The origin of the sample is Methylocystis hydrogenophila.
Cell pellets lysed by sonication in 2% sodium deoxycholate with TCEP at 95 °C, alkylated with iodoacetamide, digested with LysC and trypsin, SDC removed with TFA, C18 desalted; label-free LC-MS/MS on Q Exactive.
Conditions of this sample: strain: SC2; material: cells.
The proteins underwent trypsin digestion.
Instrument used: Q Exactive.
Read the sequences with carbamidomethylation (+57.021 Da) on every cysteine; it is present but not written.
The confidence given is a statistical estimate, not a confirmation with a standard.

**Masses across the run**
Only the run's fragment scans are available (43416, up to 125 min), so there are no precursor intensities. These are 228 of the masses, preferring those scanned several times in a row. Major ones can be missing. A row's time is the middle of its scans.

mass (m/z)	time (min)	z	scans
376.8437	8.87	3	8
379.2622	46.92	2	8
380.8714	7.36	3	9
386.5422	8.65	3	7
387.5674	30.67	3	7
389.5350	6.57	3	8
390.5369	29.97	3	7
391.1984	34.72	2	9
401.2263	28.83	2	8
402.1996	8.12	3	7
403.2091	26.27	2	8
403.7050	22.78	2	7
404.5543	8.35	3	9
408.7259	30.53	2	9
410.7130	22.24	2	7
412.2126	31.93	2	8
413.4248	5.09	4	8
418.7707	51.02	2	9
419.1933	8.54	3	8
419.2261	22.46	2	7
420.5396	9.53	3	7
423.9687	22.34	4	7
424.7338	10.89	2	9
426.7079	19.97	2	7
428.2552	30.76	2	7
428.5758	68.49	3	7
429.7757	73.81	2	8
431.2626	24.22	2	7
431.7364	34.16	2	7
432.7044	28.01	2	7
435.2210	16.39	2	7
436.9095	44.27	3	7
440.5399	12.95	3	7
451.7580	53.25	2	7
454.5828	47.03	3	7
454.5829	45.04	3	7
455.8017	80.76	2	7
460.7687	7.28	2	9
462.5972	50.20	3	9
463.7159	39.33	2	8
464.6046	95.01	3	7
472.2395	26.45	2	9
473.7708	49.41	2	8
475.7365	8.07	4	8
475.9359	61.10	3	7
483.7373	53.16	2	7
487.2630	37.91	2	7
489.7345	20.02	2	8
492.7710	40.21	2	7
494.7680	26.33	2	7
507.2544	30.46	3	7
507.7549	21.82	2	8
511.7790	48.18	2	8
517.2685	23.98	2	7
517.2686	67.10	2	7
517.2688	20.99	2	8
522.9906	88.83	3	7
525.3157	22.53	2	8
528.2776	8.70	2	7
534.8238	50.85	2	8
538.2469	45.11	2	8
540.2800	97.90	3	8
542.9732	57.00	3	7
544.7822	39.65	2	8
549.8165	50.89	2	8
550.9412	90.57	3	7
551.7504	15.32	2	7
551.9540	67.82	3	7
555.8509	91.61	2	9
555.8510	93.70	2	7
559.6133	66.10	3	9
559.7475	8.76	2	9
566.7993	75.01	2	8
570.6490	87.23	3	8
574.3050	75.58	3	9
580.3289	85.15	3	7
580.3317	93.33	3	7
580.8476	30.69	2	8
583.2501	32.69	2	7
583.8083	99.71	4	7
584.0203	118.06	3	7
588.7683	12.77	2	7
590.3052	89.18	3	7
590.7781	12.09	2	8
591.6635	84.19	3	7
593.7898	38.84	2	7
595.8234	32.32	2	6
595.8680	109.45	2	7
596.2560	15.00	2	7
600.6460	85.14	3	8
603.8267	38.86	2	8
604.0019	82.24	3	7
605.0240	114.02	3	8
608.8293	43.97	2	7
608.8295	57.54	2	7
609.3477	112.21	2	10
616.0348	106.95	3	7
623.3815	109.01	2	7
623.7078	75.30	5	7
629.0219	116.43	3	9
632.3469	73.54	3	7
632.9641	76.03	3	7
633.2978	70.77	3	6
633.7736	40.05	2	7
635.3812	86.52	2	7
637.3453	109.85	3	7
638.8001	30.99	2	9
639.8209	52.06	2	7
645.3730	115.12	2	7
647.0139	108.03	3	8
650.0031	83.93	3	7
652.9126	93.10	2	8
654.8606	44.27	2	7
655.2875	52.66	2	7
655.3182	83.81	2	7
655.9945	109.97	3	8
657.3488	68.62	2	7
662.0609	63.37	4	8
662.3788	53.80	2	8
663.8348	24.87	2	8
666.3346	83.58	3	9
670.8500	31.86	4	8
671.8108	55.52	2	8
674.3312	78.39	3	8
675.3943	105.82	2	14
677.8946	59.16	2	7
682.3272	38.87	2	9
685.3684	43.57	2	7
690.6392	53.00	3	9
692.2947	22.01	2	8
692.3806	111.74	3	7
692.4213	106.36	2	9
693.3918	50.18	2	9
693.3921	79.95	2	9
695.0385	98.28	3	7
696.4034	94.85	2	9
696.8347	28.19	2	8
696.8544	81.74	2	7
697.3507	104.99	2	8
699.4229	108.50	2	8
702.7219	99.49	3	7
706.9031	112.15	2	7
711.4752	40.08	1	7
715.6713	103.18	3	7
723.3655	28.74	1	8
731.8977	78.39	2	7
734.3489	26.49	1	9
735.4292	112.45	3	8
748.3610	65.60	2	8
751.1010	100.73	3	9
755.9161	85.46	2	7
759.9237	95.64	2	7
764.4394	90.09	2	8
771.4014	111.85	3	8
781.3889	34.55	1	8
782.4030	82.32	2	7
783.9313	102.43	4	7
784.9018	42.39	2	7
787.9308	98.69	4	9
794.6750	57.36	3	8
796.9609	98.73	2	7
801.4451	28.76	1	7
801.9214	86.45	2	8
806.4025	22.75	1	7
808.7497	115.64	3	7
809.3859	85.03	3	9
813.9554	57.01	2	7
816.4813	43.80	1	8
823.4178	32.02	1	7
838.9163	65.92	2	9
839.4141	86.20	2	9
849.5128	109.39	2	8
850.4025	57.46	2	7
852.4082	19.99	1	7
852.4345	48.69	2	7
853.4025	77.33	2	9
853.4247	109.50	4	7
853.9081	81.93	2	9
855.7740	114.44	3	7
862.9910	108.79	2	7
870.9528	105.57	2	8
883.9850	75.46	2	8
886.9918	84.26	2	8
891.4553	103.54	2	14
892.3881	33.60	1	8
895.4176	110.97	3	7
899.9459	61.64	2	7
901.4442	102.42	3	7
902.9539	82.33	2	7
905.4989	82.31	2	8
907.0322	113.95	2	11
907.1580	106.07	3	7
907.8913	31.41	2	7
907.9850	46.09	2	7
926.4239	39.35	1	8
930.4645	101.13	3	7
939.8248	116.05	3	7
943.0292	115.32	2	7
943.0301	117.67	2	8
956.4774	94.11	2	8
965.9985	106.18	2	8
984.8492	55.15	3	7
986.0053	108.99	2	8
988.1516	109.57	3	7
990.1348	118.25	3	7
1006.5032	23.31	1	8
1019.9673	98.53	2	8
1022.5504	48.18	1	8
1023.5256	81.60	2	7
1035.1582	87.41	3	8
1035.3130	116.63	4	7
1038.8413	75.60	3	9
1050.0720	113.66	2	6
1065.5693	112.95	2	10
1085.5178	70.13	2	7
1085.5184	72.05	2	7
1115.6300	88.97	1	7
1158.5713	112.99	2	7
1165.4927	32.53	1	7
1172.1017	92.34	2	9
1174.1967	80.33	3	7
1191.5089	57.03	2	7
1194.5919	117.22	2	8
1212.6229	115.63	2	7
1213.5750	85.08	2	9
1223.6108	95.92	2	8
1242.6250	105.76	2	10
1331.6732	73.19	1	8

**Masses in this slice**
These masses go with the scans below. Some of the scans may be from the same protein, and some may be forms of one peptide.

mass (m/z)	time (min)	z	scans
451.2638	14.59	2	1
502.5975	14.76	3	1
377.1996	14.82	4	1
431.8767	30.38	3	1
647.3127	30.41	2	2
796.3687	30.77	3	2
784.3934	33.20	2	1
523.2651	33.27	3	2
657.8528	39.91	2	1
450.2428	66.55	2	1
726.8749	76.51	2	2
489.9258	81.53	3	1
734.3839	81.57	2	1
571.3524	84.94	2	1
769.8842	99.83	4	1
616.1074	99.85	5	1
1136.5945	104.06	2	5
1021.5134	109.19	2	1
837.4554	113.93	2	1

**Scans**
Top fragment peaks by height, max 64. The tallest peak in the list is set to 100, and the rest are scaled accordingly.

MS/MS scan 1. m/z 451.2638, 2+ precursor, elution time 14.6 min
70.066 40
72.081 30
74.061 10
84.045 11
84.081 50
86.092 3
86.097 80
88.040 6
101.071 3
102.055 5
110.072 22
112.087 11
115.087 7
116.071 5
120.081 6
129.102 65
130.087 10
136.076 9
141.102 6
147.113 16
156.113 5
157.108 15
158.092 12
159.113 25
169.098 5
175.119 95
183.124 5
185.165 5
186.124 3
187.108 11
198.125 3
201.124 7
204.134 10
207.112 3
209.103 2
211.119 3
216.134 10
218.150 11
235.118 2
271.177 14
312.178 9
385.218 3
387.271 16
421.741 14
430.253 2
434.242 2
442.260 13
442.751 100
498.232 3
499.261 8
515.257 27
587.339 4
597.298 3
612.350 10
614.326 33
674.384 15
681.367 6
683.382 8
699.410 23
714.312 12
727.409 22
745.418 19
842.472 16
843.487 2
Proposed peptide: RASAEVIR
Confidence in the match: secure
Other possibilities: none in contention
Protein: Transcription elongation factor GreA (greA, A0ABX6EJR4, Methylocystis rosea)
Fragment matches:
175.119,y1
387.271,y3
674.384,y6
745.418,y7
515.257,b5
614.326,b6
727.409,b7
157.108,y1-H2O
158.092,y1-NH3
271.177,y2-NH3
211.119,b2-NH3
498.232,b5-NH3
597.298,b6-NH3
699.410,a7
442.260,precursor-H2O++
442.751,precursor-NH3++
72.081,imm V
84.045,imm E-H2O
86.097,imm L/I
102.055,imm E
112.087,imm R-NH3

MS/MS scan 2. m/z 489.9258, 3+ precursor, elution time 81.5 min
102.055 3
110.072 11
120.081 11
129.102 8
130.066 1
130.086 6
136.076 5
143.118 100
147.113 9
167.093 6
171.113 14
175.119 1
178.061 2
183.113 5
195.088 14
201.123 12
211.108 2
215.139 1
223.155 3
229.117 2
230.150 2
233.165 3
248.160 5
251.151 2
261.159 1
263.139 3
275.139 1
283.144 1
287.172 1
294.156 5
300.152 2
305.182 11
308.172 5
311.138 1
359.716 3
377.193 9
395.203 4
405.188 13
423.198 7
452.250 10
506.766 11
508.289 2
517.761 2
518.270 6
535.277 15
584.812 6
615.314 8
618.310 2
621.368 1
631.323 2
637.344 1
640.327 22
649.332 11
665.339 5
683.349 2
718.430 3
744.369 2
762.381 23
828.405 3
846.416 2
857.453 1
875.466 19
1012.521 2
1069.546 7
Proposed peptide: GIEVGHIFYFGTK
Confidence in the match: secure
Other possibilities: none in contention
Protein: Proline--tRNA ligase (proS, A0ABX6EES4, Methylocystis rosea)
Fragment matches:
147.113,y1
248.160,y2
305.182,y3
452.250,y4
615.314,y5
762.381,y6
875.466,y7
1012.521,y8
506.766,y8++
1069.546,y9
535.277,y9++
584.812,y10++
649.332,y11++
171.113,b2
300.152,b3
129.102,y1-H2O
130.086,y1-NH3
230.150,y2-H2O
287.172,y3-H2O
744.369,y6-H2O
857.453,y7-H2O
640.327,y11-H2O++
143.118,a2
167.093,int GH-CO
195.088,int GH
201.123,int EV-CO
211.108,int EV-H2O
223.155,int HI-CO
229.117,int EV
233.165,int IF-CO
251.151,int HI
261.159,int IF
283.144,int FY-CO
294.156,int VGH
308.172,int GHI
311.138,int FY
423.198,int EVGH
102.055,imm E
110.072,imm H
120.081,imm F
136.076,imm Y

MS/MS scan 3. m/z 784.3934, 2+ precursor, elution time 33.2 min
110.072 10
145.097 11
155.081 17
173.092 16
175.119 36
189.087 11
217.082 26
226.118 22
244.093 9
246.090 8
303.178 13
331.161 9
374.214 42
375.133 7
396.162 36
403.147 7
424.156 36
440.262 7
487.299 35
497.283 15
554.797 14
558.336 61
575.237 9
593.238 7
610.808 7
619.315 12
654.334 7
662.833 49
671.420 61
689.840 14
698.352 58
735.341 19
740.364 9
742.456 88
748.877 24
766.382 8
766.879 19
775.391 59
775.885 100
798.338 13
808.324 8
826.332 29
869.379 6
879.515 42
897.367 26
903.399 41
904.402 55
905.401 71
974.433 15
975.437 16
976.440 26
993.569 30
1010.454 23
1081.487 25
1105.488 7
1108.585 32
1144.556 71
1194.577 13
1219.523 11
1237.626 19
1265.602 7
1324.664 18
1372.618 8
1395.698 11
Proposed peptide: ATASEDNHALALAQR
Confidence in the match: secure
Other possibilities: none in contention
Protein: Transcription elongation factor GreA (greA, A0ABX6EJR4, Methylocystis rosea)
Fragment matches:
175.119,y1
303.178,y2
374.214,y3
487.299,y4
558.336,y5
671.420,y6
742.456,y7
879.515,y8
440.262,y8++
497.283,y9++
1108.585,y10
554.797,y10++
1237.626,y11
619.315,y11++
1324.664,y12
662.833,y12++
1395.698,y13
698.352,y13++
748.877,y14++
173.092,b2
331.161,b4
575.237,b6
826.332,b8
897.367,b9
1010.454,b10
1081.487,b11
1194.577,b12
1265.602,b13
610.808,y11-NH3++
689.840,y13-NH3++
740.364,y14-NH3++
155.081,b2-H2O
226.118,b3-H2O
808.324,b8-H2O
145.097,a2
798.338,a8
869.379,a9
775.391,precursor-H2O++
775.885,precursor-NH3++
189.087,int SE-CO
217.082,int SE
403.147,int ASED
110.072,imm H

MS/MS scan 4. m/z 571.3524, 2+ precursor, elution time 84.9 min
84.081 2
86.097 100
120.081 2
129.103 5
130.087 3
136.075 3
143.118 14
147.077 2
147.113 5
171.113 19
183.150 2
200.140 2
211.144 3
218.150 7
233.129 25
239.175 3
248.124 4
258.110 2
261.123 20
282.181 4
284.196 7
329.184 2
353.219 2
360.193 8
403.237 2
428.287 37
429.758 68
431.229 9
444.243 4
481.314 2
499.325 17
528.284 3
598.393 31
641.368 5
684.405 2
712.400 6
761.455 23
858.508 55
Proposed peptide: GLIPYVAPLAK
Confidence in the match: secure
Other possibilities: none in contention
Protein: Transcription elongation factor GreA (greA, A0ABX6EJR4, Methylocystis rosea)
Fragment matches:
147.113,y1
218.150,y2
428.287,y4
499.325,y5
598.393,y6
761.455,y7
858.508,y8
429.758,y8++
171.113,b2
284.196,b3
129.103,y1-H2O
130.087,y1-NH3
200.140,y2-H2O
143.118,a2
183.150,int IP-CO
211.144,int IP
233.129,int PY-CO
261.123,int PY
282.181,int APL
353.219,int APLA
360.193,int PYV
431.229,int PYVA
528.284,int PYVAP
641.368,int PYVAPL
84.081,imm K-NH3
86.097,imm L/I
136.075,imm Y

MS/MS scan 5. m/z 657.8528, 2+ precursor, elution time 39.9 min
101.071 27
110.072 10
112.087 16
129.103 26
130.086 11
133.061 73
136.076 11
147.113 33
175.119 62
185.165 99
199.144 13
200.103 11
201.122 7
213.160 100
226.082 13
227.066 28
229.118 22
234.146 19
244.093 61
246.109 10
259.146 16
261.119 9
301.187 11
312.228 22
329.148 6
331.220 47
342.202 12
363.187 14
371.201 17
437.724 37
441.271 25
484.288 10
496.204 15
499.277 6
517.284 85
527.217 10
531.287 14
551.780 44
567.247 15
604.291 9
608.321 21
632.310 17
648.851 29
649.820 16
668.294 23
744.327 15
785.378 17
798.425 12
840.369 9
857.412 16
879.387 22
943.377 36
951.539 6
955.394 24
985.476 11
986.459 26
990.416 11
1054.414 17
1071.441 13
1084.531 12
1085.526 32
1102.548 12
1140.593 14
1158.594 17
Proposed peptide: unknown

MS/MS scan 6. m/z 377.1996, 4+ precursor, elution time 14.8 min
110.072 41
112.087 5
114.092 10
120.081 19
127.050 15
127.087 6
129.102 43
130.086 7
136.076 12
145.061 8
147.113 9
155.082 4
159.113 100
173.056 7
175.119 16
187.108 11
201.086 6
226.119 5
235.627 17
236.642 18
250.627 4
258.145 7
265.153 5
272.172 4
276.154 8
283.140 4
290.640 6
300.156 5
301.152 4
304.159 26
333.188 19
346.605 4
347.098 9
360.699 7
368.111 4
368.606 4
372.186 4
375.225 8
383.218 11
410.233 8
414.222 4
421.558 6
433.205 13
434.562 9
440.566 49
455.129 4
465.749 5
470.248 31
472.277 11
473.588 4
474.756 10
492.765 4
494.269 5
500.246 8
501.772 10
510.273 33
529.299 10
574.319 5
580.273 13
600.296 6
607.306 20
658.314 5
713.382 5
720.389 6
Proposed peptide: SVGDKAEVIHHSAR
Confidence in the match: secure
Other possibilities: none in contention
Protein: Transcription elongation factor GreA (greA, A0ABX6EJR4, Methylocystis rosea)
Fragment matches:
175.119,y1
333.188,y3
470.248,y4
235.627,y4++
607.306,y5
304.159,y5++
720.389,y6
360.699,y6++
410.233,y7++
474.756,y8++
510.273,y9++
574.319,y10++
383.218,y10+++
421.558,y11+++
440.566,y12+++
473.588,y13+++
187.108,b2
465.749,y8-H2O++
226.119,b3-H2O
159.113,a2
145.061,int GD-CO
173.056,int GD
201.086,int AE
300.156,int AEV
301.152,int GDK
372.186,int GDKA
110.072,imm H
112.087,imm R-NH3

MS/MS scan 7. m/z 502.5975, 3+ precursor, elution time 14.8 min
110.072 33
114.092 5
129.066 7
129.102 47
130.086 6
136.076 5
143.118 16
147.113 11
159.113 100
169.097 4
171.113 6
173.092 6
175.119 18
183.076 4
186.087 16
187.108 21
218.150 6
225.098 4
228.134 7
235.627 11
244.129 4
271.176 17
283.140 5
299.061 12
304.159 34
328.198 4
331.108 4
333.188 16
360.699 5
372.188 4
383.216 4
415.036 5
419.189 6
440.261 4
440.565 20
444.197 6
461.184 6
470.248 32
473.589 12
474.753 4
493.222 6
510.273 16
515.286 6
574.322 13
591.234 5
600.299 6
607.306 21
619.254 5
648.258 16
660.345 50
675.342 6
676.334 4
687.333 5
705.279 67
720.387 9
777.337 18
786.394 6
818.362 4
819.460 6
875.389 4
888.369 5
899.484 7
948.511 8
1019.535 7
Same neutral mass as scan 6, at another charge and at about the same time. Recurring here: scan 6's y5++, y6, y6++, y8++, y9++, y10++, y12+++ and y13+++.
Proposed peptide: SVGDKAEVIHHSAR
Confidence in the match: secure
Other possibilities: none in contention
Protein: Transcription elongation factor GreA (greA, A0ABX6EJR4, Methylocystis rosea)
Fragment matches:
175.119,y1
333.188,y3
470.248,y4
235.627,y4++
607.306,y5
304.159,y5++
720.387,y6
360.699,y6++
819.460,y7
948.511,y8
474.753,y8++
1019.535,y9
510.273,y9++
574.322,y10++
660.345,y12++
440.565,y12+++
473.589,y13+++
187.108,b2
244.129,b3
687.333,b7
786.394,b8
899.484,b9
169.097,b2-H2O
159.113,a2
225.098,int HS
372.188,int GDKA
110.072,imm H

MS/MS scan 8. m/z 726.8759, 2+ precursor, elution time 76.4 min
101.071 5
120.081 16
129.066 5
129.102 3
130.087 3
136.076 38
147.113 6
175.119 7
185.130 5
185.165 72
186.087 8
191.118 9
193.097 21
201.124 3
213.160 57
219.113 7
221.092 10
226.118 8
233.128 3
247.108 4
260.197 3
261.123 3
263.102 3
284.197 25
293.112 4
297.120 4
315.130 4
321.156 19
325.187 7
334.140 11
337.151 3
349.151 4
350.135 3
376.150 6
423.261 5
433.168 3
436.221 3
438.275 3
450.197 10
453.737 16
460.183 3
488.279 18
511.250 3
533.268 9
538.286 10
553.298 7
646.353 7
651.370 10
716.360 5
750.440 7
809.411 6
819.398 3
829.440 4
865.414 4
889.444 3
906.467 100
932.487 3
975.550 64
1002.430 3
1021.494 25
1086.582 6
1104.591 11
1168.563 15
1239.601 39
Proposed peptide: unknown

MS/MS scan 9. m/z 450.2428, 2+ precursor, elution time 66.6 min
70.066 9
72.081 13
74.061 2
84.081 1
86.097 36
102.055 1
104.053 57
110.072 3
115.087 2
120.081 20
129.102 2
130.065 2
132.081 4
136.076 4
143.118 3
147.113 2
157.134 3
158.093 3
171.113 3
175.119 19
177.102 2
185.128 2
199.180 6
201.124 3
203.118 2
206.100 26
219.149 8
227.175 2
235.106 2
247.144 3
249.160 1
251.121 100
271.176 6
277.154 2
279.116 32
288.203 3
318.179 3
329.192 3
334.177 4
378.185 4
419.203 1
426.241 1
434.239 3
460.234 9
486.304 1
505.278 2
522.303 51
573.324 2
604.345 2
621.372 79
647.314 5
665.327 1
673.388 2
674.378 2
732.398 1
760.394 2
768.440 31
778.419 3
Proposed peptide: MFVAYLR
Confidence in the match: secure
Other possibilities: none in contention
Protein: Proline--tRNA ligase (proS, A0ABX6EES4, Methylocystis rosea)
Fragment matches:
175.119,y1
288.203,y2
522.303,y4
621.372,y5
768.440,y6
279.116,b2
378.185,b3
158.093,y1-NH3
271.176,y2-NH3
434.239,y3-NH3
505.278,y4-NH3
604.345,y5-NH3
251.121,a2
143.118,int VA-CO
171.113,int VA
219.149,int FV-CO
235.106,int AY
247.144,int FV
249.160,int YL-CO
277.154,int YL
318.179,int FVA
334.177,int VAY
72.081,imm V
86.097,imm L/I
104.053,imm M
120.081,imm F
136.076,imm Y

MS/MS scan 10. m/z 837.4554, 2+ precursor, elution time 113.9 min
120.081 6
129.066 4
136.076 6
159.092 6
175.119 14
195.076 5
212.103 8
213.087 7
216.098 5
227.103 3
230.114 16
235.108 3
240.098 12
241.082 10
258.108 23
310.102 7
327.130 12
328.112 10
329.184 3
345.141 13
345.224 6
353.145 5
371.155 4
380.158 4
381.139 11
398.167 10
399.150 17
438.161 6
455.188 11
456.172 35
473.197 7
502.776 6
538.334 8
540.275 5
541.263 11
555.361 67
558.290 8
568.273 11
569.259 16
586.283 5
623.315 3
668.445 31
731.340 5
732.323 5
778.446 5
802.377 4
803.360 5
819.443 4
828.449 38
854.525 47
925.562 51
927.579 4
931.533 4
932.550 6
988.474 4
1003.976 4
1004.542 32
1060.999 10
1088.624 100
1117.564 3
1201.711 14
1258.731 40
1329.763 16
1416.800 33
Proposed peptide: QESAGIYAWLPLGLR
Confidence in the match: secure
Other possibilities: none in contention
Protein: Proline--tRNA ligase (proS, A0ABX6EES4, Methylocystis rosea)
Fragment matches:
175.119,y1
345.224,y3
555.361,y5
668.445,y6
854.525,y7
925.562,y8
1088.624,y9
1201.711,y10
1258.731,y11
1329.763,y12
1416.800,y13
258.108,b2
345.141,b3
473.197,b5
586.283,b6
538.334,y5-NH3
240.098,b2-H2O
241.082,b2-NH3
327.130,b3-H2O
328.112,b3-NH3
398.167,b4-H2O
399.150,b4-NH3
455.188,b5-H2O
456.172,b5-NH3
568.273,b6-H2O
569.259,b6-NH3
731.340,b7-H2O
732.323,b7-NH3
802.377,b8-H2O
803.360,b8-NH3
230.114,a2
558.290,a6
828.449,precursor-H2O++
129.066,int AG
216.098,int SAG
235.108,int YA
329.184,int SAGI
136.076,imm Y
159.092,imm W

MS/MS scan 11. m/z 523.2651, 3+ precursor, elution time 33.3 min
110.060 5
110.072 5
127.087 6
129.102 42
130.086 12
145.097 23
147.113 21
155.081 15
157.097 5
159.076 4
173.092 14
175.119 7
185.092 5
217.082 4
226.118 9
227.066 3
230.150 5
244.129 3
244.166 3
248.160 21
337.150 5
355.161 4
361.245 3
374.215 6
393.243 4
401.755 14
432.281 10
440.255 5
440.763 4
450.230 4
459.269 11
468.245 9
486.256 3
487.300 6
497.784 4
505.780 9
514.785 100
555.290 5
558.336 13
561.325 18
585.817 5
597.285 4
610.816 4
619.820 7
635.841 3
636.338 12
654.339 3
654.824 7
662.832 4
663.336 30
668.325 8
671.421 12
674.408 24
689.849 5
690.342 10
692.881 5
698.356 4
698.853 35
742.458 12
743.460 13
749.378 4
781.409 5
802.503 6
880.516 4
Same neutral mass as scan 3, at another charge and at about the same time. Shared peaks include scan 3's y1, y3, y4, y5, y6, y7, y12++ and y13++.
Proposed peptide: ATASEDNHALALAQR
Confidence in the match: secure
Other possibilities: none in contention
Protein: Transcription elongation factor GreA (greA, A0ABX6EJR4, Methylocystis rosea)
Fragment matches:
175.119,y1
374.215,y3
487.300,y4
558.336,y5
671.421,y6
742.458,y7
662.832,y12++
698.356,y13++
173.092,b2
244.129,b3
155.081,b2-H2O
226.118,b3-H2O
145.097,a2
110.072,imm H

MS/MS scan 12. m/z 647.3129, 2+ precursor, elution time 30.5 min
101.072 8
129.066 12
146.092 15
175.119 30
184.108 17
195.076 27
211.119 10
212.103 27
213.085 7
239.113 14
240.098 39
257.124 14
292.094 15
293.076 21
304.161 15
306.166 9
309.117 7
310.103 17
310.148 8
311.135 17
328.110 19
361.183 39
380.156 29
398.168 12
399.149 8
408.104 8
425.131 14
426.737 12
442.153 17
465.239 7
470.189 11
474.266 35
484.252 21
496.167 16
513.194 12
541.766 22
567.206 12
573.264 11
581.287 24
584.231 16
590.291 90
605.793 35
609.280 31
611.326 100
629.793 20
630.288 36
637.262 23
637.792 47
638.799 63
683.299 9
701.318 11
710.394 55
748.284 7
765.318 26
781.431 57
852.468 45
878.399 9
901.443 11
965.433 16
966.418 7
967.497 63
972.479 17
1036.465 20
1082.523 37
Proposed peptide: NPDDAAVHLGER
Confidence in the match: secure
Other possibilities: none in contention
Protein: DUF3126 family protein (F7D13_05775, A0ABX6EGG5, Methylocystis rosea)
Fragment matches:
175.119,y1
304.161,y2
361.183,y3
474.266,y4
611.326,y5
710.394,y6
781.431,y7
852.468,y8
426.737,y8++
967.497,y9
484.252,y9++
1082.523,y10
541.766,y10++
590.291,y11++
212.103,b2
442.153,b4
513.194,b5
584.231,b6
683.299,b7
581.287,y11-H2O++
195.076,b2-NH3
309.117,b3-H2O
310.103,b3-NH3
425.131,b4-NH3
496.167,b5-NH3
567.206,b6-NH3
184.108,a2
638.799,precursor-NH3++
213.085,int PD
399.149,int PDDA
470.189,int PDDAA

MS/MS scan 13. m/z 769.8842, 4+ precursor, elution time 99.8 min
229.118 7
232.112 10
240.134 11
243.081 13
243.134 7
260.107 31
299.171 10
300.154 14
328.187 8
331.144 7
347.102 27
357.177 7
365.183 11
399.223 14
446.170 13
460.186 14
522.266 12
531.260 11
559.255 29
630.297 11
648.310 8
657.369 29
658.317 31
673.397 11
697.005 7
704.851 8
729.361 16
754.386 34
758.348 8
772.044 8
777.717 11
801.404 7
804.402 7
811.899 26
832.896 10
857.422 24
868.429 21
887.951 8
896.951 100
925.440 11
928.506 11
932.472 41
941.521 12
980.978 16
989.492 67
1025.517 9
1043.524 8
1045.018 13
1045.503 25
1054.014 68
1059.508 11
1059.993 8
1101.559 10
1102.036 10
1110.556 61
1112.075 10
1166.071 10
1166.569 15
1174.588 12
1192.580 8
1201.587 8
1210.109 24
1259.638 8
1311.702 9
Proposed peptide: VCADLVAQLENAGLDVLHDDRDERPGAK
Confidence in the match: secure
Other possibilities: none in contention
Protein: Proline--tRNA ligase (proS, A0ABX6EES4, Methylocystis rosea)
Fragment matches:
657.369,y6
928.506,y8
1043.524,y9
522.266,y9++
648.310,y11++
704.851,y12++
754.386,y13++
811.899,y14++
896.951,y16++
932.472,y17++
989.492,y18++
1054.014,y19++
1110.556,y20++
1174.588,y21++
1210.109,y22++
1259.638,y23++
260.107,b2
331.144,b3
446.170,b4
559.255,b5
729.361,b7
857.422,b8
1025.517,y9-H2O
887.951,y16-H2O++
980.978,y18-NH3++
1045.018,y19-H2O++
1045.503,y19-NH3++
1101.559,y20-H2O++
1102.036,y20-NH3++
1166.071,y21-NH3++
232.112,a2
531.260,a5
229.118,int DL
243.134,int LE
299.171,int VAQ
300.154,int ADL
328.187,int DLV
347.102,int CAD
357.177,int LEN
399.223,int ADLV
460.186,int CADL
1166.569,y21-NH3++ isotope

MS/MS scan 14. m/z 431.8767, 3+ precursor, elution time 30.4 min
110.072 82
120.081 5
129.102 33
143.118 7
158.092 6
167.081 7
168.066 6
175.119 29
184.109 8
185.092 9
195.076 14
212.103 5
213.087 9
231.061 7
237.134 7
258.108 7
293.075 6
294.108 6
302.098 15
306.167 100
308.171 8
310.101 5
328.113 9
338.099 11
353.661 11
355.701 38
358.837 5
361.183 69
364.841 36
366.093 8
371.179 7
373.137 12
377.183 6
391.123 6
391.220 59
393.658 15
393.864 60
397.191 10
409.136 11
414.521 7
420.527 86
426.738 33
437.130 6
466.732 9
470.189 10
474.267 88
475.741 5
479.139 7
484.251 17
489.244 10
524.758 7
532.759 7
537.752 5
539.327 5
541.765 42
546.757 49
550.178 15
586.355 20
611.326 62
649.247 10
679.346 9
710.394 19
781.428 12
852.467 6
Same neutral mass as scan 12, in a different charge state and at about the same time. Shared peaks include that scan's y4, y5, y6, y7, y8, y8++, y9++ and y10++.
Proposed peptide: NPDDAAVHLGER
Confidence in the match: secure
Other possibilities: none in contention
Protein: DUF3126 family protein (F7D13_05775, A0ABX6EGG5, Methylocystis rosea)
Fragment matches:
175.119,y1
361.183,y3
474.267,y4
611.326,y5
306.167,y5++
710.394,y6
355.701,y6++
781.428,y7
391.220,y7++
852.467,y8
426.738,y8++
484.251,y9++
541.765,y10++
393.864,y11+++
212.103,b2
158.092,y1-NH3
475.741,y9-NH3++
532.759,y10-H2O++
195.076,b2-NH3
310.101,b3-NH3
184.109,a2
185.092,int PD-CO
213.087,int PD
231.061,int DD
237.134,int VH
258.108,int DAA
302.098,int DDA
308.171,int AVH
328.113,int PDD
373.137,int DDAA
470.189,int PDDAA
110.072,imm H

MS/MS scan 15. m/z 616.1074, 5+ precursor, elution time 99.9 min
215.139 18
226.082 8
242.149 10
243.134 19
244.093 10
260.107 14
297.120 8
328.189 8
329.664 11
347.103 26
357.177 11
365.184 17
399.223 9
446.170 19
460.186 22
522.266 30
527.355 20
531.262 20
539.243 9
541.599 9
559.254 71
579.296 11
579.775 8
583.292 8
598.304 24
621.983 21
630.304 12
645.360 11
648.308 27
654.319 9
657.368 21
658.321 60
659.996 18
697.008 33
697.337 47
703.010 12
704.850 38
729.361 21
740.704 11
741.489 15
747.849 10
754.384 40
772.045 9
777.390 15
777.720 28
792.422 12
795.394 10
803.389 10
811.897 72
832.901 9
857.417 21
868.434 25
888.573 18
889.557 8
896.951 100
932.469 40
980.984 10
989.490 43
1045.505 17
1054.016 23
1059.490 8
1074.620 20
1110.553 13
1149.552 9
The same neutral mass as scan 13, in a different charge state and at about the same time. Shared peaks include scan 13's y12++, y13++, y14++, y16++, y17++, y18++, y19++ and y20++.
Proposed peptide: VCADLVAQLENAGLDVLHDDRDERPGAK
Confidence in the match: secure
Other possibilities: none in contention
Protein: Proline--tRNA ligase (proS, A0ABX6EES4, Methylocystis rosea)
Fragment matches:
657.368,y6
522.266,y9++
579.775,y10++
648.308,y11++
704.850,y12++
754.384,y13++
811.897,y14++
541.599,y14+++
868.434,y15++
579.296,y15+++
896.951,y16++
598.304,y16+++
932.469,y17++
621.983,y17+++
989.490,y18++
659.996,y18+++
1054.016,y19++
703.010,y19+++
1110.553,y20++
740.704,y20+++
260.107,b2
446.170,b4
559.254,b5
658.321,b6
729.361,b7
857.417,b8
803.389,y14-NH3++
980.984,y18-NH3++
1045.505,y19-NH3++
531.262,a5
215.139,int LE-CO
226.082,int EN-H2O
242.149,int QL
243.134,int LE
244.093,int EN
328.189,int DLV
347.103,int CAD
357.177,int LEN
399.223,int ADLV
460.186,int CADL

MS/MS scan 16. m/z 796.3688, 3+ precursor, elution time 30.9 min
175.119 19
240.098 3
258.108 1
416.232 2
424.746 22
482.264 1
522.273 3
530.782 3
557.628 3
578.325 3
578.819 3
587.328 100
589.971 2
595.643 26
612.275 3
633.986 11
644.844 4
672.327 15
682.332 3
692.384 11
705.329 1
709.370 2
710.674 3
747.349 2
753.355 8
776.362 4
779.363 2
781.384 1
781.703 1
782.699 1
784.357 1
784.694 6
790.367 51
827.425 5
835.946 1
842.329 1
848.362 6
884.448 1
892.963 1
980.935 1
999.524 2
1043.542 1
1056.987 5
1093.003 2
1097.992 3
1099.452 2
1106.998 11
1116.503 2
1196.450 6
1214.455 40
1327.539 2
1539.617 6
Proposed peptide: EQDDDNPREDLPDRPVSPHR
Confidence in the match: secure
Other possibilities: none in contention
Protein: Transcription elongation factor GreA (greA, A0ABX6EJR4, Methylocystis rosea)
Fragment matches:
175.119,y1
692.384,y6
424.746,y7++
482.264,y8++
530.782,y9++
587.328,y10++
644.844,y11++
709.370,y12++
835.946,y14++
892.963,y15++
672.327,y17+++
710.674,y18+++
753.355,y19+++
258.108,b2
1214.455,b10
1327.539,b11
1539.617,b13
848.362,b14++
1106.998,b19++
416.232,y7-NH3++
1043.542,y9-NH3
522.273,y9-NH3++
578.325,y10-H2O++
578.819,y10-NH3++
827.425,y14-NH3++
884.448,y15-NH3++
1056.987,y18-NH3++
240.098,b2-H2O
1196.450,b10-H2O
980.935,b17-H2O++
1097.992,b19-H2O++
790.367,precursor-H2O+++

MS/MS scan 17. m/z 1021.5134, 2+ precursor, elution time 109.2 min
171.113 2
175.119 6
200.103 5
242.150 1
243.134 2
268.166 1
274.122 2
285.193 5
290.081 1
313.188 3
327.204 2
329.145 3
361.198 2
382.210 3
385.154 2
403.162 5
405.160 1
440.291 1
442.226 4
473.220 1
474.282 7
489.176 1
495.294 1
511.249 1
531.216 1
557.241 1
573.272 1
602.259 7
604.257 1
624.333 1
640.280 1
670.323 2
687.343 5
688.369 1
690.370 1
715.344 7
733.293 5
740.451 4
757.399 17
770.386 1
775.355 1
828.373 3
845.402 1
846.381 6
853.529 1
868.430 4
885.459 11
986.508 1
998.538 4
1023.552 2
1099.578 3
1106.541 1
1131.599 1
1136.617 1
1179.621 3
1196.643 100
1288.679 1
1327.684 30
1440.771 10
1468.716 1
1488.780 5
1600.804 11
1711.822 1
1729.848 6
Proposed peptide: AGAIECLMPTIQPADLWR
Confidence in the match: secure
Other possibilities: none in contention
Protein: a variant or close relative of Proline--tRNA ligase (proS, A0ABX6EES4, Methylocystis rosea)
Fragment matches:
175.119,y1
361.198,y2
474.282,y3
757.399,y6
885.459,y7
998.538,y8
1099.578,y9
1196.643,y10
1327.684,y11
1440.771,y12
1600.804,y13
1729.848,y14
200.103,b3
313.188,b4
442.226,b5
602.259,b6
715.344,b7
846.381,b8
868.430,y7-NH3
1179.621,y10-NH3
1711.822,y14-H2O
828.373,b8-H2O
285.193,a4
242.150,int IQ
243.134,int IE
274.122,int CL
290.081,int EC
385.154,int IEC-H2O
403.162,int IEC
405.160,int CLM

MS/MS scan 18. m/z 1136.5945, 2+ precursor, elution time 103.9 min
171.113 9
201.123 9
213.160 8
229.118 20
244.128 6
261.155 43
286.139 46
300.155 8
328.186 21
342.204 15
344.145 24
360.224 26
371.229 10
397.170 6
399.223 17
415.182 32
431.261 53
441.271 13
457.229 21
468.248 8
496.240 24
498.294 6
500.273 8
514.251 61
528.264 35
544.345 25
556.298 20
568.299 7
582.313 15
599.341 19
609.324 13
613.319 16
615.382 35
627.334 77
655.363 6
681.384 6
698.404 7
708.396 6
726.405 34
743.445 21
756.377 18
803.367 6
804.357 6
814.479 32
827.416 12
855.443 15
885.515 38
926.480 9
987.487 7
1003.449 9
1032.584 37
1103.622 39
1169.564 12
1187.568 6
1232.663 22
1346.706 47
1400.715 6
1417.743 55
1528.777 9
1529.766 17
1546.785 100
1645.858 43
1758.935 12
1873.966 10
Proposed peptide: unidentified

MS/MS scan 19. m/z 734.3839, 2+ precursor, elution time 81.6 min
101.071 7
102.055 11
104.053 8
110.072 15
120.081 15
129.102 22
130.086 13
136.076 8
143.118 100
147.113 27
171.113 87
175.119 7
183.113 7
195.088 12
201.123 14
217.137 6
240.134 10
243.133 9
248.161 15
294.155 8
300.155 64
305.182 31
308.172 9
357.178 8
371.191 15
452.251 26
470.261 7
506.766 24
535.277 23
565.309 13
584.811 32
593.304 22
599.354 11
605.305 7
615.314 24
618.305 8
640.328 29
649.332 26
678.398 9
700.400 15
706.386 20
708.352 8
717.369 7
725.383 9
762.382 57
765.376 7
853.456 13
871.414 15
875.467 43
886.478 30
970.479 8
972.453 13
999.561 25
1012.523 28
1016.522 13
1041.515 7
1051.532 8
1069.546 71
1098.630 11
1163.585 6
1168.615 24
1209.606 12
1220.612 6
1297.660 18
Same neutral mass as scan 2, in a different charge state and at about the same time. Shared peaks include that scan's y6, y7, y8, y8++, y9, y9++, y10++ and y11++.
Proposed peptide: GIEVGHIFYFGTK
Confidence in the match: secure
Other possibilities: none in contention
Protein: Proline--tRNA ligase (proS, A0ABX6EES4, Methylocystis rosea)
Fragment matches:
147.113,y1
248.161,y2
305.182,y3
452.251,y4
615.314,y5
762.382,y6
875.467,y7
1012.523,y8
506.766,y8++
1069.546,y9
535.277,y9++
1168.615,y10
584.811,y10++
1297.660,y11
649.332,y11++
171.113,b2
300.155,b3
593.304,b6
706.386,b7
853.456,b8
1016.522,b9
1163.585,b10
1220.612,b11
129.102,y1-H2O
130.086,y1-NH3
1051.532,y9-H2O
640.328,y11-H2O++
143.118,a2
565.309,a6
678.398,a7
725.383,precursor-H2O++
195.088,int GH
294.155,int VGH
308.172,int GHI
102.055,imm E
110.072,imm H
120.081,imm F
136.076,imm Y
Apparently also in the isolation window: IEQVLWTPVVER (2+), giving y1 175.119, b2 243.133, b3 371.191, b4 470.261, y5 599.354, y6 700.400, y7 886.478, y8 999.561, y9 1098.630

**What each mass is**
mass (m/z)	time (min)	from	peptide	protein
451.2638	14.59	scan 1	RASAEVIR	greA
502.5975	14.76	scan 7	SVGDKAEVIHHSAR	greA
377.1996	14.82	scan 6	SVGDKAEVIHHSAR	greA
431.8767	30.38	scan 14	NPDDAAVHLGER	DUF3126 family protein (A0ABX6EGG5)
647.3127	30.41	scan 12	NPDDAAVHLGER	DUF3126 family protein (A0ABX6EGG5)
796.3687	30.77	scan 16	EQDDDNPREDLPDRPVSPHR	greA
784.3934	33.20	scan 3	ATASEDNHALALAQR	greA
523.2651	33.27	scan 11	ATASEDNHALALAQR	greA
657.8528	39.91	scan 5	unknown	-
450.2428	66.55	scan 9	MFVAYLR	proS
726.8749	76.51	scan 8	unknown	-
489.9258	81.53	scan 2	GIEVGHIFYFGTK	proS
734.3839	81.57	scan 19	GIEVGHIFYFGTK	proS
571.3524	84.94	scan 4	GLIPYVAPLAK	greA
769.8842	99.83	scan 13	VCADLVAQLENAGLDVLHDDRDERPGAK	proS
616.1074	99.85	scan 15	VCADLVAQLENAGLDVLHDDRDERPGAK	proS
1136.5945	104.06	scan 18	unknown	-
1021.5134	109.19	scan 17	AGAIECLMPTIQPADLWR	a variant or close relative of proS
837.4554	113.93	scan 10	QESAGIYAWLPLGLR	proS

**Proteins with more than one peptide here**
- Scans 1, 3, 4, 6, 7, 11 and 16: 5 peptides of Transcription elongation factor GreA (greA, A0ABX6EJR4, Methylocystis rosea). These scans cover residues 8-27, 52-66, 75-82, 121-131 and 137-150 of its 155 residues.
- Scans 2, 9, 10, 13, 15, 17 and 19: 5 peptides of Proline--tRNA ligase (proS, A0ABX6EES4, Methylocystis rosea) or of its close relatives.